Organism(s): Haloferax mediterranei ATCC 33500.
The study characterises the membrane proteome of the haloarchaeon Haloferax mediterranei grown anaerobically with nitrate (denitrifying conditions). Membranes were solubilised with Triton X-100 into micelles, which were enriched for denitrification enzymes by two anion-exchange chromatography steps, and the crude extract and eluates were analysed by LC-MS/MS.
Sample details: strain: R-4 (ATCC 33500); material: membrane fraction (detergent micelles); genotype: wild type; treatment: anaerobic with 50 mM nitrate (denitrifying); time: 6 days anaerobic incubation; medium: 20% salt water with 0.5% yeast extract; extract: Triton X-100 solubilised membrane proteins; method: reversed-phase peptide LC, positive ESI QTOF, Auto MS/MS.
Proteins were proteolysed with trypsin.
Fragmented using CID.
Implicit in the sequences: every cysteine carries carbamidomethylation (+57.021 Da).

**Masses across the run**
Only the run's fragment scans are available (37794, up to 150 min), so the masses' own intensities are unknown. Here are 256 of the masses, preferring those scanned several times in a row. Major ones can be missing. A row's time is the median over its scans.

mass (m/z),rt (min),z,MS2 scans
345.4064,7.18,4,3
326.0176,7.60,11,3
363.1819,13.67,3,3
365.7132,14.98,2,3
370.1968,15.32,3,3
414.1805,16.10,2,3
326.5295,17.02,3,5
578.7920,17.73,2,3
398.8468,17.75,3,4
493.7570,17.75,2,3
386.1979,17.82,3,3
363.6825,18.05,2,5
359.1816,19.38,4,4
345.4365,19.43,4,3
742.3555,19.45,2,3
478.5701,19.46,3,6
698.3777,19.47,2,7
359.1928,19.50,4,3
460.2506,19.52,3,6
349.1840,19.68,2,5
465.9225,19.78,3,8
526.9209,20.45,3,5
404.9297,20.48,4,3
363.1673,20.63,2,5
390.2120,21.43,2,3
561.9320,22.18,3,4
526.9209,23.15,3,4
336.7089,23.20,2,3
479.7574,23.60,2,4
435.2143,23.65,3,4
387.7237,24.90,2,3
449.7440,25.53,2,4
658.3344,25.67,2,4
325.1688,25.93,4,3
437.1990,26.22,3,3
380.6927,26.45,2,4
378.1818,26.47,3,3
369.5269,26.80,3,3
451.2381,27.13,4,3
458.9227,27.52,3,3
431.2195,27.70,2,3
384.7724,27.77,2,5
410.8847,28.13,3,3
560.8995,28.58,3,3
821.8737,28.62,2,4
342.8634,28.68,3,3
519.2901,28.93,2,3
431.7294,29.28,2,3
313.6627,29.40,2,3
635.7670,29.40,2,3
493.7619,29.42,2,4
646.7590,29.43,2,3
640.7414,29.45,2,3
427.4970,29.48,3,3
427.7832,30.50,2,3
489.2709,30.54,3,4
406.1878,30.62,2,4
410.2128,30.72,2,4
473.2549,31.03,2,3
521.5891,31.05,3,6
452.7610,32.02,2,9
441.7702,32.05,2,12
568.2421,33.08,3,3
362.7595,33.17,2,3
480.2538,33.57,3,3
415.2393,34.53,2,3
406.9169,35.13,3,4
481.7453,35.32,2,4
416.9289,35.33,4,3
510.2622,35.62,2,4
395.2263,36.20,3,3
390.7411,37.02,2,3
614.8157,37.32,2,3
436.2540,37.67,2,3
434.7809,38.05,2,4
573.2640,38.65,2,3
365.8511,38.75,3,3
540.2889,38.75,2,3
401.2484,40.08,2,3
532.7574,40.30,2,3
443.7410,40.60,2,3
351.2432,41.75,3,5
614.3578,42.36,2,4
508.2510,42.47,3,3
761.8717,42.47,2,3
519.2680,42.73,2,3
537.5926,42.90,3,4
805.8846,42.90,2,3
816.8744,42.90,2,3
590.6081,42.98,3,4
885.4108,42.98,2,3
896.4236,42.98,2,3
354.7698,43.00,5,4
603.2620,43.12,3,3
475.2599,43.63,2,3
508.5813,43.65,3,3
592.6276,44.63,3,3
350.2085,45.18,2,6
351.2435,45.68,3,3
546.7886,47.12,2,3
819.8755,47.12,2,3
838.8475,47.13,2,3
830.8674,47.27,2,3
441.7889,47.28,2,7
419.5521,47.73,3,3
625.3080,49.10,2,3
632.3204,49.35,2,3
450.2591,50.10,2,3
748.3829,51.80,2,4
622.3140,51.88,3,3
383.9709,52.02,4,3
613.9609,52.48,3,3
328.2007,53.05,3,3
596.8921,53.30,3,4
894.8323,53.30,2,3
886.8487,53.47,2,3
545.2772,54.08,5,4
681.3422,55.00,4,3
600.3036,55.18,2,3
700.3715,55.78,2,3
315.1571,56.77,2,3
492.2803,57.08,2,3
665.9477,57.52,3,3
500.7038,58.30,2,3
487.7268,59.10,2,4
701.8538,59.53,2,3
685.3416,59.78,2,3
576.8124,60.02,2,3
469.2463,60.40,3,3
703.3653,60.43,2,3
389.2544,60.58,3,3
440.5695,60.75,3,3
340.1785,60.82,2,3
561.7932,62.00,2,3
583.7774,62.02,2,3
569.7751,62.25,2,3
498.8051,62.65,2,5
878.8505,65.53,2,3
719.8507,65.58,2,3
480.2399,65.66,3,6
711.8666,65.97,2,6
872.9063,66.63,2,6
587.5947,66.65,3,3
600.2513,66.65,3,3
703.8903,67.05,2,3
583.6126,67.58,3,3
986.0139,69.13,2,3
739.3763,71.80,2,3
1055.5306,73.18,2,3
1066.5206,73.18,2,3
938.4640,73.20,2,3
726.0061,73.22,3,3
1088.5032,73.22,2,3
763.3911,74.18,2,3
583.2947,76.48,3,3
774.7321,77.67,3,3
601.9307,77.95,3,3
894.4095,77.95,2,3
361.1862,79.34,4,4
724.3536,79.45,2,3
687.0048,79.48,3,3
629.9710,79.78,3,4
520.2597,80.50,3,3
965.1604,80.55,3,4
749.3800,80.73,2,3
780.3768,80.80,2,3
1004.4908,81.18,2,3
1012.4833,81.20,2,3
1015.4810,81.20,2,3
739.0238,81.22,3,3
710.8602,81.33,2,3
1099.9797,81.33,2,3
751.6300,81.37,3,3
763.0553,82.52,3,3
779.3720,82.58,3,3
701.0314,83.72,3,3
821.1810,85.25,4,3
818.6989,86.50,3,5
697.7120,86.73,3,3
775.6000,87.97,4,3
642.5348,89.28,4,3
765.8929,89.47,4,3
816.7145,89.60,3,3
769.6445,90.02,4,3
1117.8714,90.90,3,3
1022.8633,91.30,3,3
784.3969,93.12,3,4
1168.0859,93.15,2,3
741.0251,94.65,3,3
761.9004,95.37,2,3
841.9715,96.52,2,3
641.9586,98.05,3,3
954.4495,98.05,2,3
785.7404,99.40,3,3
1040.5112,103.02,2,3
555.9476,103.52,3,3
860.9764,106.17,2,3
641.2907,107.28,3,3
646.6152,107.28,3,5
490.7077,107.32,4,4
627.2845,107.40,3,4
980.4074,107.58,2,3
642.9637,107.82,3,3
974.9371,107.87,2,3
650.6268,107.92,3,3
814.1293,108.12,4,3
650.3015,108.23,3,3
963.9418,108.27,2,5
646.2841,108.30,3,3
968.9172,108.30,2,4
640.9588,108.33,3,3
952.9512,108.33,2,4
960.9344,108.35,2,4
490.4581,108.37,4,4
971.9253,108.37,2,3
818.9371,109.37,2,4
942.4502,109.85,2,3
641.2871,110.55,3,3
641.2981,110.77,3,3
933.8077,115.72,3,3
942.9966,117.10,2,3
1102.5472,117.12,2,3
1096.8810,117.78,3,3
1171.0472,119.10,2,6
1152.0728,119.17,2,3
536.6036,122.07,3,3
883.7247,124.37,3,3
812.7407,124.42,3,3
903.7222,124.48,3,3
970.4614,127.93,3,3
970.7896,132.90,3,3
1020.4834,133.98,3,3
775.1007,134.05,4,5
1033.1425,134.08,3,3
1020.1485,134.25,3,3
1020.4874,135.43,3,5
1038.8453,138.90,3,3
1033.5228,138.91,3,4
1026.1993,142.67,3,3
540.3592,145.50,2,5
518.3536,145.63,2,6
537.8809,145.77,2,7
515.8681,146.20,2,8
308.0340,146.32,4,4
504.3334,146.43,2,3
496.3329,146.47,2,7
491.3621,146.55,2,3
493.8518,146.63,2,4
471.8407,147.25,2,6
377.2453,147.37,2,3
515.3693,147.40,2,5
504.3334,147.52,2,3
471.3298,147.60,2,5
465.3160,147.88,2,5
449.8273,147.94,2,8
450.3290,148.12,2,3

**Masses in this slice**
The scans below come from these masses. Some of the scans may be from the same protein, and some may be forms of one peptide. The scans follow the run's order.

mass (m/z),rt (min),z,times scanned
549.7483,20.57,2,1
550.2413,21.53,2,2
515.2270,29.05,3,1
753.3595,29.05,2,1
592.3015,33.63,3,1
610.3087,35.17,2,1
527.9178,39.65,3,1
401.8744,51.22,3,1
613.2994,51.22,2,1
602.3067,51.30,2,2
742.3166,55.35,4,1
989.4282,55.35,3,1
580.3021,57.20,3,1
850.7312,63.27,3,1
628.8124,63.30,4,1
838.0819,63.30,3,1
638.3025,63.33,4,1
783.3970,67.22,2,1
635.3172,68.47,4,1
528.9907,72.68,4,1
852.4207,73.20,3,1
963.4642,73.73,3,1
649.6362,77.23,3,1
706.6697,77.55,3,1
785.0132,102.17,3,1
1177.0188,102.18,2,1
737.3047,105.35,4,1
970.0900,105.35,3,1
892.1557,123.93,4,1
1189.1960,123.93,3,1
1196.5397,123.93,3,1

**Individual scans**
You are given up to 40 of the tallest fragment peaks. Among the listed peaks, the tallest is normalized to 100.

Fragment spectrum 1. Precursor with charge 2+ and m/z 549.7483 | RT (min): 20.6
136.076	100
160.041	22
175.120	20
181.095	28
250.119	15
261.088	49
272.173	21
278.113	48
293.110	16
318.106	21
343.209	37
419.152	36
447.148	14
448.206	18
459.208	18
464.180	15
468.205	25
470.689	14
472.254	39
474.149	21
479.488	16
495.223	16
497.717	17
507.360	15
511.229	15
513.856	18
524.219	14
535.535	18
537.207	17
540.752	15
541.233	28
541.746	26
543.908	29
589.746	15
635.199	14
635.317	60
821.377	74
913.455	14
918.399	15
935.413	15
Sequence: YNGEYEAPR - firm
Protein: 4Fe-4S dicluster domain-containing protein (hdrD, I3R150)
Fragment matches:
ion	m/z
Imm-Y	136.076
y1	175.120
a2	250.119
b2-NH3	261.088
y2	272.173
b2	278.113
b3-NH3	318.106
y3	343.209
b4-NH3	447.148
y8-H2O 2+	459.208
b4	464.180
y8 2+	468.205
y4	472.254
p-NH3 2+	541.233
y5	635.317
y7	821.377
y8-NH3	918.399
y8	935.413

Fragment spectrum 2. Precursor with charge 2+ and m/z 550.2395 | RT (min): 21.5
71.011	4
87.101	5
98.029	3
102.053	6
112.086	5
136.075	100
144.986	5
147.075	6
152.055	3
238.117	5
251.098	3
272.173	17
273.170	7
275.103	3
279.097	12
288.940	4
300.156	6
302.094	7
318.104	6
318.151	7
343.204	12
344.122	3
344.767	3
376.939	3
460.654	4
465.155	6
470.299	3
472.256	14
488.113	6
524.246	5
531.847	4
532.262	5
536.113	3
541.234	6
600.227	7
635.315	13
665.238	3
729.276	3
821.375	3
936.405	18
Relative to scan 1, this peptide measures about 0.98 Da heavier. Recurring here: scan 1's y2, y3, y4, y5 and y7. Shifted by that mass: scan 1's b2 to 279.097, b4 to 465.155, y8 to 936.405.
Sequence: YN[+0.9840]GEYEAPR - firm
Protein: 4Fe-4S dicluster domain-containing protein (hdrD, I3R150)
Fragment matches:
ion	m/z
Imm-R-NH3	112.086
Imm-Y	136.075
a2	251.098
y2	272.173
b2	279.097
b3-H2O	318.104
y3	343.204
b4	465.155
y4	472.256
p-H2O 2+	541.234
y5	635.315
y7	821.375
y8	936.405

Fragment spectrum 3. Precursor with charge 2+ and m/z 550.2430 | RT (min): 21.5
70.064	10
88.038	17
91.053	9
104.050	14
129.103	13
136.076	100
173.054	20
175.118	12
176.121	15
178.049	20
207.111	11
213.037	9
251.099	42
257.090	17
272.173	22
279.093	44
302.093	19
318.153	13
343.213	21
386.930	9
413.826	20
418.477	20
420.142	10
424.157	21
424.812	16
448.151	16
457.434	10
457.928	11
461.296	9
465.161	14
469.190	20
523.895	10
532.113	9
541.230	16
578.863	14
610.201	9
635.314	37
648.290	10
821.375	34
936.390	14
The same precursor as scan 2 and at about the same time. The peaks in common include scan 2's b2, b4, y2, y3, y5, y7 and y8.
Sequence: YN[+0.9840]GEYEAPR - firm
Protein: 4Fe-4S dicluster domain-containing protein (hdrD, I3R150)
Fragment matches:
ion	m/z
Imm-P	70.064
Imm-Y	136.076
int. N[+0.9840]G	173.054
y1	175.118
a2	251.099
y2	272.173
b2	279.093
y3	343.213
b4	465.161
p-H2O 2+	541.230
y5	635.314
y7	821.375
y8	936.390

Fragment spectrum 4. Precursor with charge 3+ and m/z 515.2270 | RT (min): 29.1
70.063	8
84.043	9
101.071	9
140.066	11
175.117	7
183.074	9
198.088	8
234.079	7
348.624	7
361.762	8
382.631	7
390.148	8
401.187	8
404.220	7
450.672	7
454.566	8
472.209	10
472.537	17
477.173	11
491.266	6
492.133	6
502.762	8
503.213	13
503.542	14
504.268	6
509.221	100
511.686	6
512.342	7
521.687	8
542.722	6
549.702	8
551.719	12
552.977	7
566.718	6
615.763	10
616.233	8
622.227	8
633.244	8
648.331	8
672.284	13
Sequence: EALQDTEAGSTVER, carrying a potassium ion in place of a proton (+37.956 Da) at an undetermined site - tentative
Protein: 4Fe-4S dicluster domain-containing protein (hdrD, I3R150), if the peptide is right
Fragment matches:
ion	m/z
Imm-E-H2O	84.043
y1	175.117
b2-H2O	183.074
y13 3+	472.209
y4	504.268
p-H2O 3+	509.221
y10-H2O 2+	542.722
y10 2+	551.719
y11 2+	615.763
y6	648.331
y12 2+	672.284

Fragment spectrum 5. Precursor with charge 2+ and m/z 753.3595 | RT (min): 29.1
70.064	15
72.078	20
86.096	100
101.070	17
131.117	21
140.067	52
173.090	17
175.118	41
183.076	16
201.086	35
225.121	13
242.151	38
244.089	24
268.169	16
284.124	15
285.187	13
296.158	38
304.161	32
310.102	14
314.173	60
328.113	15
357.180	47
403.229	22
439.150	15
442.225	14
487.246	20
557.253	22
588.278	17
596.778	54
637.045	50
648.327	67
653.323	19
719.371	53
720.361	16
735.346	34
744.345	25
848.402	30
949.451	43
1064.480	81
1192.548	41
Sequence: EALQDTEAGSTVER - firm
Protein: 4Fe-4S dicluster domain-containing protein (hdrD, I3R150)
Fragment matches:
ion	m/z
Imm-V	72.078
Imm-L/I	86.096
Imm-Q	101.070
a2	173.090
y1	175.118
b2-H2O	183.076
b2	201.086
int. LQ	242.151
b3-H2O	296.158
y2	304.161
b3	314.173
y3	403.229
b4	442.225
y4-NH3	487.246
b5	557.253
y11 2+	596.778
y6	648.327
y12 2+	653.323
y7	719.371
p-H2O 2+	744.345
y8	848.402
y9	949.451
y10	1064.480
y11	1192.548

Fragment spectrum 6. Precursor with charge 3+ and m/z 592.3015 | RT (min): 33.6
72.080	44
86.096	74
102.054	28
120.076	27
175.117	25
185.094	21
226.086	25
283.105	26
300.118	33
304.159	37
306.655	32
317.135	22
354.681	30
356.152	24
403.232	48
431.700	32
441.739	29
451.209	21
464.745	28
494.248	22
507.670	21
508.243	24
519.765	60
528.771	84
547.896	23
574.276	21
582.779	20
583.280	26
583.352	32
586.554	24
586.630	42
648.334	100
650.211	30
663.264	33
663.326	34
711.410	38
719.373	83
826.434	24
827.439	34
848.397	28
Compared with scan 5, the neutral mass is about 269.18 Da heavier. Recurring here: that scan's y1, y2, y3, y6, y7 and y8. Shifted by that mass: scan 5's b3 to 583.352 (b5 here), b4 to 711.410 (b6 here), b5 to 826.434 (b7 here).
Sequence: LREALQDTEAGSTVER - firm
Protein: 4Fe-4S dicluster domain-containing protein (hdrD, I3R150)
Fragment matches:
ion	m/z
Imm-V	72.080
Imm-L/I	86.096
Imm-E	102.054
y1	175.117
y2	304.159
y3	403.232
b9-H2O 2+	519.765
b9 2+	528.771
y5-NH3	574.276
b5	583.352
p-NH3 3+	586.630
y6	648.334
b6	711.410
y7	719.373
b7	826.434
y8	848.397

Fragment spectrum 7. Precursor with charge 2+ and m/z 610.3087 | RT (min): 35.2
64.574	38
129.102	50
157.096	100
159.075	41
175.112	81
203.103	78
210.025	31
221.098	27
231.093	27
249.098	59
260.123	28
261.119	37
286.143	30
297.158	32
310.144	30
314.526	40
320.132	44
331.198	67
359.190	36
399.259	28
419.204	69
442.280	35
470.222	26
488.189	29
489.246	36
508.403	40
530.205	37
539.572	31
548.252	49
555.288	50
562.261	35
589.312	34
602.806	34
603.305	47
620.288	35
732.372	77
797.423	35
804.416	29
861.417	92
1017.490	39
Sequence: TTGVELAEM[+15.9949]PR - firm
Protein: 4Fe-4S dicluster domain-containing protein (hdrD, I3R150)
Fragment matches:
ion	m/z
b2	203.103
b3	260.123
y5 2+	310.144
a4	331.198
b4	359.190
y3	419.204
b5-H2O	470.222
y4	548.252
y5-CH4SO	555.288
y6	732.372
y7	861.417
y9	1017.490

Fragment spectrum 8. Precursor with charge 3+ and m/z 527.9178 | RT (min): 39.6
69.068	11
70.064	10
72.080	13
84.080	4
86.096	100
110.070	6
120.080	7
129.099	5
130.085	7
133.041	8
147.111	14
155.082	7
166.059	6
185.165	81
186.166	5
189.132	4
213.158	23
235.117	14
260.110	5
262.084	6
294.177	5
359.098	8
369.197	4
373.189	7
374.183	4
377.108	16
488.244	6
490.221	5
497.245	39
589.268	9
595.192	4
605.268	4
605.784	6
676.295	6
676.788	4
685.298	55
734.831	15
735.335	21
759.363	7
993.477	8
Sequence: IVCTDPHSYNTFK - firm
Protein: 4Fe-4S dicluster domain-containing protein (hdrD, I3R150)
Fragment matches:
ion	m/z
Imm-P	70.064
Imm-V	72.080
Imm-K-NH3	84.080
Imm-L/I	86.096
Imm-H	110.070
Imm-F	120.080
y1-NH3	130.085
Imm-C(cam)	133.041
y1	147.111
a2	185.165
a2 iso1	186.166
b2	213.158
int. PH	235.117
int. CT	262.084
y2	294.177
int. CTD-H2O	359.098
b3	373.189
int. CTD	377.108
y8-H2O 2+	488.244
y12 3+	490.221
y8 2+	497.245
b5	589.268
y11-H2O 2+	676.295
y11-NH3 2+	676.788
y11 2+	685.298
y12 2+	734.831
y12 2+ iso1	735.335
y6	759.363
y8	993.477

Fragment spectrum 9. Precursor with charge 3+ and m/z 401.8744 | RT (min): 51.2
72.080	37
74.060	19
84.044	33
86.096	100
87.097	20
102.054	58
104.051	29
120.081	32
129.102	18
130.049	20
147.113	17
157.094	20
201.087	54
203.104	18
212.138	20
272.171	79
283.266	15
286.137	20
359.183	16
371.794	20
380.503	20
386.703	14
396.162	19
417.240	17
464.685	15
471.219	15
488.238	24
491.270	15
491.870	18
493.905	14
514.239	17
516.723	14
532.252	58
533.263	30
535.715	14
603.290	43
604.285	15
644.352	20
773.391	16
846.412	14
Sequence: TTGVELAEMPR - firm
Protein: 4Fe-4S dicluster domain-containing protein (hdrD, I3R150)
Fragment matches:
ion	m/z
Imm-V	72.080
a1	74.060
Imm-E-H2O	84.044
Imm-L/I	86.096
Imm-E	102.054
Imm-M	104.051
int. AE	201.087
b2	203.104
y2	272.171
int. GVE	286.137
b5	488.238
y4-H2O	514.239
y4	532.252
y5	603.290

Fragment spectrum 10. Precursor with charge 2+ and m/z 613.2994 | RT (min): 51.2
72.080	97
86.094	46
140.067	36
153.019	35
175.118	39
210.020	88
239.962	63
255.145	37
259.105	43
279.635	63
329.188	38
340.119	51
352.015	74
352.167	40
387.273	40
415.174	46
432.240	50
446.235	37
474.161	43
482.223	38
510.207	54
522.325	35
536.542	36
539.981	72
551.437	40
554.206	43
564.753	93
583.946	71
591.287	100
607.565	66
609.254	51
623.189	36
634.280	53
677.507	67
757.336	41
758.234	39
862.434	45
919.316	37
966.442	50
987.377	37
Sequence: unidentified

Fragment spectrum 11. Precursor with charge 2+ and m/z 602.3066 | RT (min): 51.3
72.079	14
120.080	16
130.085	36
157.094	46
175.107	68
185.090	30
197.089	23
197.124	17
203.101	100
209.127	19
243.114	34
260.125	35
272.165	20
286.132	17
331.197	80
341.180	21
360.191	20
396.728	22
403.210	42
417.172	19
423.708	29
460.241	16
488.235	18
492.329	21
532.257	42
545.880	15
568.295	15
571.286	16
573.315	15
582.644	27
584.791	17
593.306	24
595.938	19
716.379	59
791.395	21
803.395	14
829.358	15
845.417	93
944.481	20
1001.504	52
The same neutral mass as scan 9, in a different charge state and at about the same time. The peaks in common include that scan's b2, b5 and y4.
Sequence: TTGVELAEMPR - firm
Protein: 4Fe-4S dicluster domain-containing protein (hdrD, I3R150)
Fragment matches:
ion	m/z
Imm-V	72.079
a2	175.107
b2-H2O	185.090
b2	203.101
b3	260.125
b4-H2O	341.180
y3	403.210
a5	460.241
b5	488.235
y4	532.257
p-H2O 2+	593.306
y6	716.379
y7	845.417
y8	944.481
y9	1001.504

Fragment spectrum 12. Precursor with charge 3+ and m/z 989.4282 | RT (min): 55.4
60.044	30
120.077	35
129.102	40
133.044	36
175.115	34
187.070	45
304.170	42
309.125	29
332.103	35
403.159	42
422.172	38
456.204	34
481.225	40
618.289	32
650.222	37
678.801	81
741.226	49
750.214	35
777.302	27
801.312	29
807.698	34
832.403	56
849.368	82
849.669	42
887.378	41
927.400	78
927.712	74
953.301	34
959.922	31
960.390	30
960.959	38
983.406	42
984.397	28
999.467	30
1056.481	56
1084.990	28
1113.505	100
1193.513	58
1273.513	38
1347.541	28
Sequence: ADSFCCGGGGGGLWLDHEEESKPSEER - good
Protein: 4Fe-4S dicluster domain-containing protein (hdrD, I3R150)
Fragment matches:
ion	m/z
Imm-S	60.044
Imm-F	120.077
y1	175.115
b2	187.070
int. CGGG	332.103
b4-H2O	403.159
y8 2+	481.225
y11 2+	678.801
b6	741.226
y7	832.403
p-H2O 3+	983.406
y17 2+	999.467
y19 2+	1056.481
y20 2+	1084.990
y21 2+	1113.505
y22 2+	1193.513
y23 2+	1273.513

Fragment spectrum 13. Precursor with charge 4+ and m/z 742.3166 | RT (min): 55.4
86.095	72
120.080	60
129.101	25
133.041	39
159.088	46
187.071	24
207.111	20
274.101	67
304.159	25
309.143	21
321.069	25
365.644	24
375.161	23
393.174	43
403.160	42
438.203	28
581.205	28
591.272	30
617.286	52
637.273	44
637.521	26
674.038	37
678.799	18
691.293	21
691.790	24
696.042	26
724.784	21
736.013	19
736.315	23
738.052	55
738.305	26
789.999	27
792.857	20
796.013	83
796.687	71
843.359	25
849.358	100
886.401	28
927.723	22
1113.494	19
The same neutral mass as scan 12, in a different charge state and at about the same time. Shared peaks include scan 12's b2, y11 2+ and y21 2+.
Sequence: ADSFCCGGGGGGLWLDHEEESKPSEER - good
Protein: 4Fe-4S dicluster domain-containing protein (hdrD, I3R150)
Fragment matches:
ion	m/z
Imm-L/I	86.095
Imm-F	120.080
Imm-C(cam)	133.041
Imm-W	159.088
b2	187.071
b3	274.101
y2	304.159
y5 2+	309.143
int. CC	321.069
b4-H2O	403.160
b5	581.205
y5	617.286
y24 4+	674.038
y11 2+	678.799
y12 2+	736.315
p-NH3 4+	738.052
p-NH3 4+ iso1	738.305
y13 2+	792.857
y22 3+	796.013
y23 3+	849.358
y21 2+	1113.494

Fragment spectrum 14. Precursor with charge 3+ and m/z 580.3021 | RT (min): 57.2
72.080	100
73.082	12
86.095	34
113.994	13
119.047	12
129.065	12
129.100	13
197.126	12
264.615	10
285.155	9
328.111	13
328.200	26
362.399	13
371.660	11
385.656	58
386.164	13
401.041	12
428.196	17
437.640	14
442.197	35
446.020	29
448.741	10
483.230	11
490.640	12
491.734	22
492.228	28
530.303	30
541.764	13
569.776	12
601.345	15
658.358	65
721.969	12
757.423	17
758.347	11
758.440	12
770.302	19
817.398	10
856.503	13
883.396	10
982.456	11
Sequence: no confident match

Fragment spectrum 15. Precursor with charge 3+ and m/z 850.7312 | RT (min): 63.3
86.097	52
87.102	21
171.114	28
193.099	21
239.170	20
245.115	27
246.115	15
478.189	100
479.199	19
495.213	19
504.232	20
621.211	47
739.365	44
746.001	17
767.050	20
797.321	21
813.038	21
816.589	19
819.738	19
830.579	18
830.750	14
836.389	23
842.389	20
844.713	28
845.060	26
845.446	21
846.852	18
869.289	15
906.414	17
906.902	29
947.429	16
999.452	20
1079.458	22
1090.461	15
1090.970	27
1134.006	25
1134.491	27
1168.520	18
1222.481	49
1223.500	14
Sequence: LGLSGTELSAQTVTYHDPCHLGR with a calcium ion in place of two protons (+37.947 Da); the site is not settled - tentative
Protein: 4Fe-4S dicluster domain-containing protein (hdrD, I3R150), if the peptide is right
Fragment matches:
ion	m/z
Imm-L/I	86.097
b2	171.114
y6	739.365
y22 3+	813.038
p-H2O 3+	844.713
p-NH3 3+	845.060
y14 2+	846.852
b17 2+	906.414
y19 2+	1090.461
y19 2+ iso1	1090.970
y20 2+	1134.006

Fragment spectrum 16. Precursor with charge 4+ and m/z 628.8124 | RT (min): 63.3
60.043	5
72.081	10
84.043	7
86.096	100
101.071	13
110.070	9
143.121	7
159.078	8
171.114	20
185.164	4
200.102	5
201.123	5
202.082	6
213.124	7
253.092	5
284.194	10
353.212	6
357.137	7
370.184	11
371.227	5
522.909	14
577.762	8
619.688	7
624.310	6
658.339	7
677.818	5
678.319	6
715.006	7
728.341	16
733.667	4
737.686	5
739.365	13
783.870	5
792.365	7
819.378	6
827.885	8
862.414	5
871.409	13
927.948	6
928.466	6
Sequence: LGLSGTELSAQTVTYHDPCHLGR - firm
Protein: 4Fe-4S dicluster domain-containing protein (hdrD, I3R150)
Fragment matches:
ion	m/z
Imm-S	60.043
Imm-V	72.081
Imm-E-H2O	84.043
Imm-L/I	86.096
Imm-Q	101.071
Imm-H	110.070
a2	143.121
int. GT	159.078
b2	171.114
int. AQ	200.102
int. LS	201.123
int. HD	253.092
b3	284.194
b4-H2O	353.212
y6 2+	370.184
b4	371.227
y9 2+	577.762
p-H2O 4+	624.310
b7	658.339
y11 2+	677.818
y11 2+ iso1	678.319
y12 2+	728.341
y6	739.365
y13-NH3 2+	783.870
y13 2+	792.365
y14-NH3 2+	819.378
y14 2+	827.885
y15-H2O 2+	862.414
y15 2+	871.409
y16 2+	927.948

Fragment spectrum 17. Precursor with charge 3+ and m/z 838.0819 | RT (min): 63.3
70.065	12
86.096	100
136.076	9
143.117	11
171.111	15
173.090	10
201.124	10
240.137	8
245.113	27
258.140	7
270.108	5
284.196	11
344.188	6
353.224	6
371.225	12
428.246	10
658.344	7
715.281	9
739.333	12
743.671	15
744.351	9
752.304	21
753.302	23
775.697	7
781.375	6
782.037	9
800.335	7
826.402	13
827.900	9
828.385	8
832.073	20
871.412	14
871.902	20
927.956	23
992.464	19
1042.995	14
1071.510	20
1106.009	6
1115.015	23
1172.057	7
Same neutral mass as scan 16, in a different charge state and at about the same time. Shared peaks include that scan's b2, b3, b4, b7, y14 2+, y15 2+ and y16 2+.
Sequence: LGLSGTELSAQTVTYHDPCHLGR - good
Protein: 4Fe-4S dicluster domain-containing protein (hdrD, I3R150)
Fragment matches:
ion	m/z
Imm-P	70.065
Imm-L/I	86.096
Imm-Y	136.076
a2	143.117
b2	171.111
int. LS	201.124
b3	284.196
b4-H2O	353.224
b4	371.225
b5	428.246
b7	658.344
y21 3+	781.375
y14 2+	827.900
p-H2O 3+	832.073
y15 2+	871.412
y16 2+	927.956
y17 2+	992.464
y18 2+	1042.995
y19 2+	1071.510
y20-H2O 2+	1106.009
y20 2+	1115.015

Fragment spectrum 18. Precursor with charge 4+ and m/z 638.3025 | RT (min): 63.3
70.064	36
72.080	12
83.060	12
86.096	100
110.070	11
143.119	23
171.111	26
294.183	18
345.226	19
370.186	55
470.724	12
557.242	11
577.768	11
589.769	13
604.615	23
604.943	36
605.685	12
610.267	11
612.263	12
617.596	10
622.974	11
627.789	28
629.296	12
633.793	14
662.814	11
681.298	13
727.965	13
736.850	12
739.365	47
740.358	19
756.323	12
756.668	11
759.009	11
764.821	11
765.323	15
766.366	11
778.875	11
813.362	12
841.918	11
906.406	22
Sequence: LGLSGTELSAQTVTYHDPCHLGR + a calcium ion in place of two protons (+37.947 Da) (site open) - tentative
Protein: 4Fe-4S dicluster domain-containing protein (hdrD, I3R150), if the peptide is right
Fragment matches:
ion	m/z
Imm-P	70.064
Imm-V	72.080
Imm-L/I	86.096
Imm-H	110.070
a2	143.119
b2	171.111
y3	345.226
y6 2+	370.186
y9 2+	577.768
p-H2O 4+	633.793
y6	739.365
y20 3+	756.323
b17 2+	906.406

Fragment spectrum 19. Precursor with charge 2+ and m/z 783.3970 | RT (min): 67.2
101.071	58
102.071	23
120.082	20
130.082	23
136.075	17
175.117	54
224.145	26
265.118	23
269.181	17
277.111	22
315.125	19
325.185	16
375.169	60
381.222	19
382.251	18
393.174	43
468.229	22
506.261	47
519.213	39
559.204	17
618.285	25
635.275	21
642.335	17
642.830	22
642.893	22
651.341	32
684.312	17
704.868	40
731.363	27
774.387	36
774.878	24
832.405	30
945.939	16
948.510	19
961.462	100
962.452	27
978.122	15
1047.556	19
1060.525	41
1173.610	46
Sequence: YTQLVETLVNDDR - firm
Protein: 4Fe-4S dicluster domain-containing protein (hdrD, I3R150)
Fragment matches:
ion	m/z
Imm-Q	101.071
Imm-Y	136.075
y1	175.117
b2	265.118
b3-H2O	375.169
b3	393.174
b4	506.261
y4	519.213
y5	618.285
y11-H2O 2+	642.335
y11-NH3 2+	642.830
y11 2+	651.341
y6	731.363
p-H2O 2+	774.387
p-NH3 2+	774.878
y7	832.405
b8	948.510
y8	961.462
b9	1047.556
y9	1060.525
y10	1173.610

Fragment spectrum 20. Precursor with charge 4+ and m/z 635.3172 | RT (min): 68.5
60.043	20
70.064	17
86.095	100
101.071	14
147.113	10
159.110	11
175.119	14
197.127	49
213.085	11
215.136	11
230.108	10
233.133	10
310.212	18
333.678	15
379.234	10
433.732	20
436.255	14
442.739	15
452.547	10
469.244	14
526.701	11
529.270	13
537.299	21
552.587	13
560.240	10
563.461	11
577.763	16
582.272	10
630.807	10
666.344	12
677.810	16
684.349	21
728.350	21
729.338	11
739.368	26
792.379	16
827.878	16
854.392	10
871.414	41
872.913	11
Compared with scan 17, the neutral mass is about 26.02 Da heavier. Recurring here: scan 17's y15 2+. Shifted by that mass: that scan's b2 to 197.127, b3 to 310.212, b7 to 684.349.
Sequence: [+26.0157]-LGLSGTELSAQTVTYHDPCHLGR - good
Protein: 4Fe-4S dicluster domain-containing protein (hdrD, I3R150)
Fragment matches:
ion	m/z
Imm-S	60.043
Imm-P	70.064
Imm-L/I	86.095
Imm-Q	101.071
y1	175.119
b2	197.127
int. DP	213.085
y4-NH3 2+	233.133
b3	310.212
b4-H2O	379.234
b5-H2O	436.255
b6-H2O	537.299
y9 2+	577.763
p-H2O 4+	630.807
b7-H2O	666.344
y11 2+	677.810
b7	684.349
y12 2+	728.350
y6	739.368
y13 2+	792.379
y14 2+	827.878
y7	854.392
y15 2+	871.414

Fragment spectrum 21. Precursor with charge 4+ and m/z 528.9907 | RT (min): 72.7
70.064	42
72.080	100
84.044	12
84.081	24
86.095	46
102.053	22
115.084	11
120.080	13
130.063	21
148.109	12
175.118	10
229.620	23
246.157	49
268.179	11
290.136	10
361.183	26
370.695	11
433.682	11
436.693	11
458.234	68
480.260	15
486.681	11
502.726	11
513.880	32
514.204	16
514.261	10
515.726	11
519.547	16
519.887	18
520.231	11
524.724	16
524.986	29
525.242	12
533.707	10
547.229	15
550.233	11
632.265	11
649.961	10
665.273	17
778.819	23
Sequence: KRPDWTDDLDFEVPDAR + a calcium ion in place of two protons (+37.947 Da) (site open) - tentative
Protein: 4Fe-4S dicluster domain-containing protein (hdrD, I3R150), if the peptide is right
Fragment matches:
ion	m/z
Imm-P	70.064
Imm-V	72.080
Imm-E-H2O	84.044
Imm-K-NH3	84.081
Imm-L/I	86.095
Imm-E	102.053
Imm-F	120.080
y1	175.118
y4 2+	229.620
y2	246.157
b2-NH3	268.179
y3	361.183
y4	458.234
b4-NH3	480.260
b12 3+	519.547
p-NH3 4+	524.724
y9 2+	550.233
y11 2+	665.273
b12 2+	778.819

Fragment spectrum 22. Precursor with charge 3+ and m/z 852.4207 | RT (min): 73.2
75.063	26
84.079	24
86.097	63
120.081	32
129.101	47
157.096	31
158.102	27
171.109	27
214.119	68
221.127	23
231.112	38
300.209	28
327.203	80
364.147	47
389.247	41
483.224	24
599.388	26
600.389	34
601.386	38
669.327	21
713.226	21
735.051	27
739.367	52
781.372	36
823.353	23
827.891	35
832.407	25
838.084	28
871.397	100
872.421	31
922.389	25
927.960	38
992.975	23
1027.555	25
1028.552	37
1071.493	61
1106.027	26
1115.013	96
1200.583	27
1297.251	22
Sequence: [+43.0058]-LGLSGTELSAQTVTYHDPCHLGR - speculative
Protein: 4Fe-4S dicluster domain-containing protein (hdrD, I3R150), if the peptide is right
Fragment matches:
ion	m/z
Imm-L/I	86.097
a1	129.101
b1	157.096
b2	214.119
b3	327.203
y6	739.367
y14 2+	827.891
y15 2+	871.397
y16 2+	927.960
y19 2+	1071.493
b20 2+	1106.027
y20 2+	1115.013

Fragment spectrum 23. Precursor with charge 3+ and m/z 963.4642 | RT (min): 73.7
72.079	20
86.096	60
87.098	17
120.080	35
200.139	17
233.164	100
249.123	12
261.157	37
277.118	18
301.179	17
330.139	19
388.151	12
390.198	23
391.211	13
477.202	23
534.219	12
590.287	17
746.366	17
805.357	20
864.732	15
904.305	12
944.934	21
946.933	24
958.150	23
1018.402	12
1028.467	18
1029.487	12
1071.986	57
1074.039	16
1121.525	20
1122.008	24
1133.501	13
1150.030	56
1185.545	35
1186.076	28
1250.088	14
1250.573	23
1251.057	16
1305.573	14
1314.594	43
Sequence: IFEEAGVSYGILYEDEQNDGNDVRR - good
Protein: 4Fe-4S dicluster domain-containing protein (hdrD, I3R150)
Fragment matches:
ion	m/z
Imm-V	72.079
Imm-L/I	86.096
Imm-F	120.080
a2	233.164
int. FE-CO	249.123
b2	261.157
int. FE	277.118
b3	390.198
b5	590.287
b7	746.366
y13 2+	805.357
y16 2+	946.933
y17 2+	1028.467
y18 2+	1071.986
y19 2+	1121.525
y20 2+	1150.030
y21 2+	1185.545
y22 2+	1250.088
y23-H2O 2+	1305.573
y23 2+	1314.594

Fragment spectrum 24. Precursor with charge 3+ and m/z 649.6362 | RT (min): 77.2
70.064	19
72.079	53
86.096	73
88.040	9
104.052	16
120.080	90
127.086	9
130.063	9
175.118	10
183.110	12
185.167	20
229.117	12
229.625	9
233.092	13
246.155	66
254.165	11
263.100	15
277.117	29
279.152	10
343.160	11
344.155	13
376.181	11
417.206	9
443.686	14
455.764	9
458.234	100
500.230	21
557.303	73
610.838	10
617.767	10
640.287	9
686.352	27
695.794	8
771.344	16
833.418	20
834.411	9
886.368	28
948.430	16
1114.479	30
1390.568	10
Sequence: RPDWTDDLDFEVPDAR - firm
Protein: 4Fe-4S dicluster domain-containing protein (hdrD, I3R150)
Fragment matches:
ion	m/z
Imm-P	70.064
Imm-V	72.079
Imm-L/I	86.096
Imm-D	88.040
Imm-F	120.080
y1	175.118
int. DL	229.117
y4 2+	229.625
y2	246.155
b2	254.165
int. DF	263.100
int. FE	277.117
y5 2+	279.152
y3-NH3	344.155
y7 2+	417.206
b7 2+	443.686
y4	458.234
b8 2+	500.230
y5	557.303
y6	686.352
b11 2+	695.794
b6	771.344
y7	833.418
b7	886.368
y8	948.430
b9	1114.479
b11	1390.568

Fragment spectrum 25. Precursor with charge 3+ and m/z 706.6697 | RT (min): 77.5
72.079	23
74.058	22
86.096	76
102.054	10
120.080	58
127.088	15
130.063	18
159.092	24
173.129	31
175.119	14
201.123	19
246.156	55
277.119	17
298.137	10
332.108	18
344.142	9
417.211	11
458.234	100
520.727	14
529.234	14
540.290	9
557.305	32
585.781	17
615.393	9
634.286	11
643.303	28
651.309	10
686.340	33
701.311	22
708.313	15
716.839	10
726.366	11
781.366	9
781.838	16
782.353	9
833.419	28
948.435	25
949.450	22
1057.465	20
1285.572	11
Relative to scan 24, the neutral mass is about 171.10 Da heavier. Recurring here: scan 24's y1, y2, y4, y5, y6, y7, y7 2+ and y8. Shifted by that mass, divided by the ion's charge: scan 24's b7 to 1057.465 (b8 here), b7 2+ to 529.234 (b8 2+ here), b8 2+ to 585.781 (b9 2+ here), b9 to 1285.572 (b10 here).
Sequence: K[+43.0058]RPDWTDDLDFEVPDAR - tentative; or [+43.0058]-KRPDWTDDLDFEVPDAR - speculative
Localization is not certain.
Protein: 4Fe-4S dicluster domain-containing protein (hdrD, I3R150)
Fragment matches (top candidate):
ion	m/z
Imm-V	72.079
Imm-L/I	86.096
Imm-E	102.054
Imm-F	120.080
Imm-W	159.092
y1	175.119
y2	246.156
int. FE	277.119
int. TDD	332.108
int. DDL	344.142
y7 2+	417.211
y4	458.234
b8-NH3 2+	520.727
b8 2+	529.234
b4	540.290
y5	557.305
b9 2+	585.781
b10-H2O 2+	634.286
b10 2+	643.303
y6	686.340
b11-NH3 2+	708.313
b11 2+	716.839
b5	726.366
y7	833.419
y8	948.435
b8	1057.465
b10	1285.572

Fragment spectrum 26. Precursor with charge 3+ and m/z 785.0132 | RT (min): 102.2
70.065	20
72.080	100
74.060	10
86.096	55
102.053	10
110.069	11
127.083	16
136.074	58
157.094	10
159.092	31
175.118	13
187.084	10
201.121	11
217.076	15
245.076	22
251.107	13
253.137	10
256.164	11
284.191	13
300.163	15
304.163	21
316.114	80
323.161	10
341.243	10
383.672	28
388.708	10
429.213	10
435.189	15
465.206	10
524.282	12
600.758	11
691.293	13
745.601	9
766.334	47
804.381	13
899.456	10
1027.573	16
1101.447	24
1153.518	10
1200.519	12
Sequence: DEAVEFLWYVGDYPSYDER - firm
Protein: 4Fe-4S dicluster domain-containing protein (hdrD, I3R150)
Fragment matches:
ion	m/z
Imm-P	70.065
Imm-V	72.080
Imm-L/I	86.096
Imm-E	102.053
Imm-Y	136.074
Imm-W	159.092
y1	175.118
b2	245.076
y2	304.163
b3	316.114
y6 2+	383.672
int. YVGD	435.189
y7 2+	465.206
y10 2+	600.758
b6	691.293
y6	766.334
b7	804.381
y9	1101.447
b9	1153.518
y10	1200.519

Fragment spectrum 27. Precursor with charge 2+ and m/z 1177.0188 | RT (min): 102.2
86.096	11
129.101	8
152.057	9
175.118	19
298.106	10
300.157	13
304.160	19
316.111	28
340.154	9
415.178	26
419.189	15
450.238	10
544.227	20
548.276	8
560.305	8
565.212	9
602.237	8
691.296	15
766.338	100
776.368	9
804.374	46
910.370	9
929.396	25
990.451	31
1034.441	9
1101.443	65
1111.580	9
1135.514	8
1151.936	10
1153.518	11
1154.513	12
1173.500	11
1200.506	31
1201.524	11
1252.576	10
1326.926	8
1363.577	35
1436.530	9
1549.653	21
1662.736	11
The same neutral mass as scan 26, at another charge and at about the same time. The peaks in common include scan 26's b6, b7, b9, y1, y2, y6, y9 and y10.
Sequence: DEAVEFLWYVGDYPSYDER - firm
Protein: 4Fe-4S dicluster domain-containing protein (hdrD, I3R150)
Fragment matches:
ion	m/z
Imm-L/I	86.096
y1	175.118
b3-H2O	298.106
y2	304.160
b3	316.111
b4	415.178
y3	419.189
b5	544.227
b6	691.296
y6	766.338
b7	804.374
y7	929.396
b8	990.451
y9	1101.443
b9-H2O	1135.514
b9	1153.518
b9 iso1	1154.513
y10	1200.506
b10	1252.576
y11	1363.577
y12	1549.653
y13	1662.736

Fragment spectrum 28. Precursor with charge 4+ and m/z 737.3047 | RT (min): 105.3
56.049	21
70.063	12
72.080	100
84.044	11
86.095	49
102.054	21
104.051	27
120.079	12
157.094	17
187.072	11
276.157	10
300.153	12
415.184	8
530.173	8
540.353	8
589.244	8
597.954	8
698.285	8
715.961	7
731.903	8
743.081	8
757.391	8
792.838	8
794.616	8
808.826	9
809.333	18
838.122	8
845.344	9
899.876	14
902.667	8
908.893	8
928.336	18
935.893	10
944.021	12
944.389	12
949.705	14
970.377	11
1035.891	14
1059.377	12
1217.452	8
Sequence: VGEEGLYEMLVEDNISAMDDCDFEK with a potassium ion in place of a proton (+37.956 Da) (unlocalised) - tentative
Protein: 4Fe-4S dicluster domain-containing protein (hdrD, I3R150), if the peptide is right
Fragment matches:
ion	m/z
Imm-V	72.080
Imm-E-H2O	84.044
Imm-L/I	86.095
Imm-E	102.054
Imm-M	104.051
Imm-F	120.079
b2	157.094
int. GE	187.072
y2	276.157
b4	415.184
y5	698.285
y7	928.336
y8	1059.377
y10	1217.452

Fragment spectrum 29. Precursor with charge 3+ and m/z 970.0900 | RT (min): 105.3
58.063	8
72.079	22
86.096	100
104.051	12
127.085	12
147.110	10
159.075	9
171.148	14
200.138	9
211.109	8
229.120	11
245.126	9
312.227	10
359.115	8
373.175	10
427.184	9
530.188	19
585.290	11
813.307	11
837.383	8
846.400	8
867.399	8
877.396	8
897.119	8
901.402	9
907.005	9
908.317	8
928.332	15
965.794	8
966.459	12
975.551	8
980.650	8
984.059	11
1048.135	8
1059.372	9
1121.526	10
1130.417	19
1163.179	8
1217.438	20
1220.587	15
Sequence: VGEEGLYEMLVEDNISAMDDCDFEK - good
Protein: 4Fe-4S dicluster domain-containing protein (hdrD, I3R150)
Fragment matches:
ion	m/z
Imm-V	72.079
Imm-L/I	86.096
Imm-M	104.051
int. SA	159.075
int. VE-H2O	211.109
int. VE	229.120
y8 2+	530.188
b6	585.290
y6	813.307
b8	877.396
y7	928.332
y8	1059.372
b10	1121.526
y9	1130.417
y10	1217.438
b11	1220.587

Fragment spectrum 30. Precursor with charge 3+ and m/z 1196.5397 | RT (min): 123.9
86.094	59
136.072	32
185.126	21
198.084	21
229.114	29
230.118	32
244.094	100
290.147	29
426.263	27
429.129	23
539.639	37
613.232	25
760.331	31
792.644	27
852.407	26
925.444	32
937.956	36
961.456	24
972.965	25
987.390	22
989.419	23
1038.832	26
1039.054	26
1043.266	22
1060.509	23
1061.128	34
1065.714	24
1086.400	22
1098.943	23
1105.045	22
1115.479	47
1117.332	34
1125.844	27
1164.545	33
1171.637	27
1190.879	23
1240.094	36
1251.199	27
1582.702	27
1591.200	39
Sequence: NEYPEMDESFDYPVFHYTQLVETLVNDDR plus a sodium ion in place of a proton (+21.982 Da), site not determined - tentative
Protein: 4Fe-4S dicluster domain-containing protein (hdrD, I3R150), if the peptide is right
Fragment matches:
ion	m/z
Imm-L/I	86.094
b2	244.094
y2	290.147
y15 2+	925.444
y8	961.456
y9	1060.509
y18 2+	1105.045
y26-NH3 2+	1582.702
y26 2+	1591.200

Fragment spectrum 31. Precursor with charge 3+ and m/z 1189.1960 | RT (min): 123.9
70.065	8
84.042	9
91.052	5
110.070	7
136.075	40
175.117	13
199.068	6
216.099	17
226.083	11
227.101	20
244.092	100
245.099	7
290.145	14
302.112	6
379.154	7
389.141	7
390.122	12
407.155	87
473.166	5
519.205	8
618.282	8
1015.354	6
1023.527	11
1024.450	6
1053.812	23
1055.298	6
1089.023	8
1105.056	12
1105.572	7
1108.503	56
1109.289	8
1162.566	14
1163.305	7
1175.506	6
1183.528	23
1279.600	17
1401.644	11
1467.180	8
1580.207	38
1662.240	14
Sequence: NEYPEMDESFDYPVFHYTQLVETLVNDDR - good
Protein: 4Fe-4S dicluster domain-containing protein (hdrD, I3R150)
Fragment matches:
ion	m/z
Imm-P	70.065
Imm-H	110.070
Imm-Y	136.075
y1	175.117
a2	216.099
b2-H2O	226.083
int. PE	227.101
b2	244.092
y2	290.145
a3	379.154
b3-H2O	389.141
b3-NH3	390.122
b3	407.155
int. PEMD	473.166
int. EYPE	519.205
y5	618.282
y17 2+	1023.527
y26 3+	1053.812
y18 2+	1105.056
y19 2+	1162.566
p-NH3 3+	1183.528
y21 2+	1279.600
y23 2+	1401.644
y24 2+	1467.180
y26 2+	1580.207

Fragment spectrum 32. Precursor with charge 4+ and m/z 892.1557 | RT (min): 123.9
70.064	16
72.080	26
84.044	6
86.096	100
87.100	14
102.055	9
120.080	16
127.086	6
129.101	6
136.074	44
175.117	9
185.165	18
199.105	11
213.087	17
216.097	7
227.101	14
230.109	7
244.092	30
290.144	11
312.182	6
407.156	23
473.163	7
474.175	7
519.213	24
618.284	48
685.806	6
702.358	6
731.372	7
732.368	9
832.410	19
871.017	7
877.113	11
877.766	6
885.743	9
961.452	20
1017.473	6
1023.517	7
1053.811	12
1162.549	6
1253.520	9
The same neutral mass as scan 31, in a different charge state and at about the same time. Shared peaks include that scan's b2, b3, y1, y2, y5, y17 2+, y19 2+ and y26 3+.
Sequence: NEYPEMDESFDYPVFHYTQLVETLVNDDR - good
Protein: 4Fe-4S dicluster domain-containing protein (hdrD, I3R150)
Fragment matches:
ion	m/z
Imm-P	70.064
Imm-V	72.080
Imm-E-H2O	84.044
Imm-L/I	86.096
Imm-L/I iso1	87.100
Imm-E	102.055
Imm-F	120.080
Imm-Y	136.074
y1	175.117
int. PE-CO	199.105
a2	216.097
int. PE	227.101
b2	244.092
y2	290.144
b3	407.156
y4	519.213
y5	618.284
y6	731.372
y7	832.410
y8	961.452
y17 2+	1023.517
y26 3+	1053.811
y19 2+	1162.549
b20 2+	1253.520

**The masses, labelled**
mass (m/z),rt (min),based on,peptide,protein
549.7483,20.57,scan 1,YNGEYEAPR,hdrD
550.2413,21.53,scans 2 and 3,YN[+0.9840]GEYEAPR,hdrD
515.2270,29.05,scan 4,"EALQDTEAGSTVER plus a potassium ion in place of a proton (+37.956 Da), site not determined (only a guess)","hdrD, if the peptide is right"
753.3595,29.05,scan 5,EALQDTEAGSTVER,hdrD
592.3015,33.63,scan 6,LREALQDTEAGSTVER,hdrD
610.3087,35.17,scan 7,TTGVELAEM[+15.9949]PR,hdrD
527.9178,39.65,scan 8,IVCTDPHSYNTFK,hdrD
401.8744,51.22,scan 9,TTGVELAEMPR,hdrD
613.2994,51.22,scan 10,unknown,-
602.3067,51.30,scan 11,TTGVELAEMPR,hdrD
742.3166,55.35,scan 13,ADSFCCGGGGGGLWLDHEEESKPSEER,hdrD
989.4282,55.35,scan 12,ADSFCCGGGGGGLWLDHEEESKPSEER,hdrD
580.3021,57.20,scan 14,unknown,-
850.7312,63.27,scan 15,"LGLSGTELSAQTVTYHDPCHLGR and a calcium ion in place of two protons (+37.947 Da), position not fixed by the fragments (only a guess)","hdrD, if the peptide is right"
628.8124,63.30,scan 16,LGLSGTELSAQTVTYHDPCHLGR,hdrD
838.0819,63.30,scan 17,LGLSGTELSAQTVTYHDPCHLGR,hdrD
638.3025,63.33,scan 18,"LGLSGTELSAQTVTYHDPCHLGR and a calcium ion in place of two protons (+37.947 Da), position not fixed by the fragments (only a guess)","hdrD, if the peptide is right"
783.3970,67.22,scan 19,YTQLVETLVNDDR,hdrD
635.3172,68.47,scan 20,[+26.0157]-LGLSGTELSAQTVTYHDPCHLGR,hdrD
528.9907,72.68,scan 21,"KRPDWTDDLDFEVPDAR plus a calcium ion in place of two protons (+37.947 Da), site not determined (only a guess)","hdrD, if the peptide is right"
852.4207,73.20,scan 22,[+43.0058]-LGLSGTELSAQTVTYHDPCHLGR (only a guess),"hdrD, if the peptide is right"
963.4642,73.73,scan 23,IFEEAGVSYGILYEDEQNDGNDVRR,hdrD
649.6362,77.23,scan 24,RPDWTDDLDFEVPDAR,hdrD
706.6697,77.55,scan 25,K[+43.0058]RPDWTDDLDFEVPDAR (site uncertain),hdrD
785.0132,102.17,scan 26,DEAVEFLWYVGDYPSYDER,hdrD
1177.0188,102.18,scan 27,DEAVEFLWYVGDYPSYDER,hdrD
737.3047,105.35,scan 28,VGEEGLYEMLVEDNISAMDDCDFEK + a potassium ion in place of a proton (+37.956 Da) (site open) (only a guess),"hdrD, if the peptide is right"
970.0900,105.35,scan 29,VGEEGLYEMLVEDNISAMDDCDFEK,hdrD
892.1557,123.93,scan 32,NEYPEMDESFDYPVFHYTQLVETLVNDDR,hdrD
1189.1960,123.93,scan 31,NEYPEMDESFDYPVFHYTQLVETLVNDDR,hdrD
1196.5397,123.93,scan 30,NEYPEMDESFDYPVFHYTQLVETLVNDDR with a sodium ion in place of a proton (+21.982 Da) (unlocalised) (only a guess),"hdrD, if the peptide is right"

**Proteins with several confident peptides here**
- Scans 1, 2, 3, 5, 6, 7, 8, 9, 11, 12, 13, 16, 17, 19, 20, 23, 24, 25, 26, 27, 29, 31 and 32: 14 peptides of 4Fe-4S dicluster domain-containing protein (hdrD, I3R150). These scans cover residues 420-455, 466-589, 594-604 and 607-649 of its 704 residues. Scans 4, 15, 18, 21, 22, 28 and 30 may belong here too.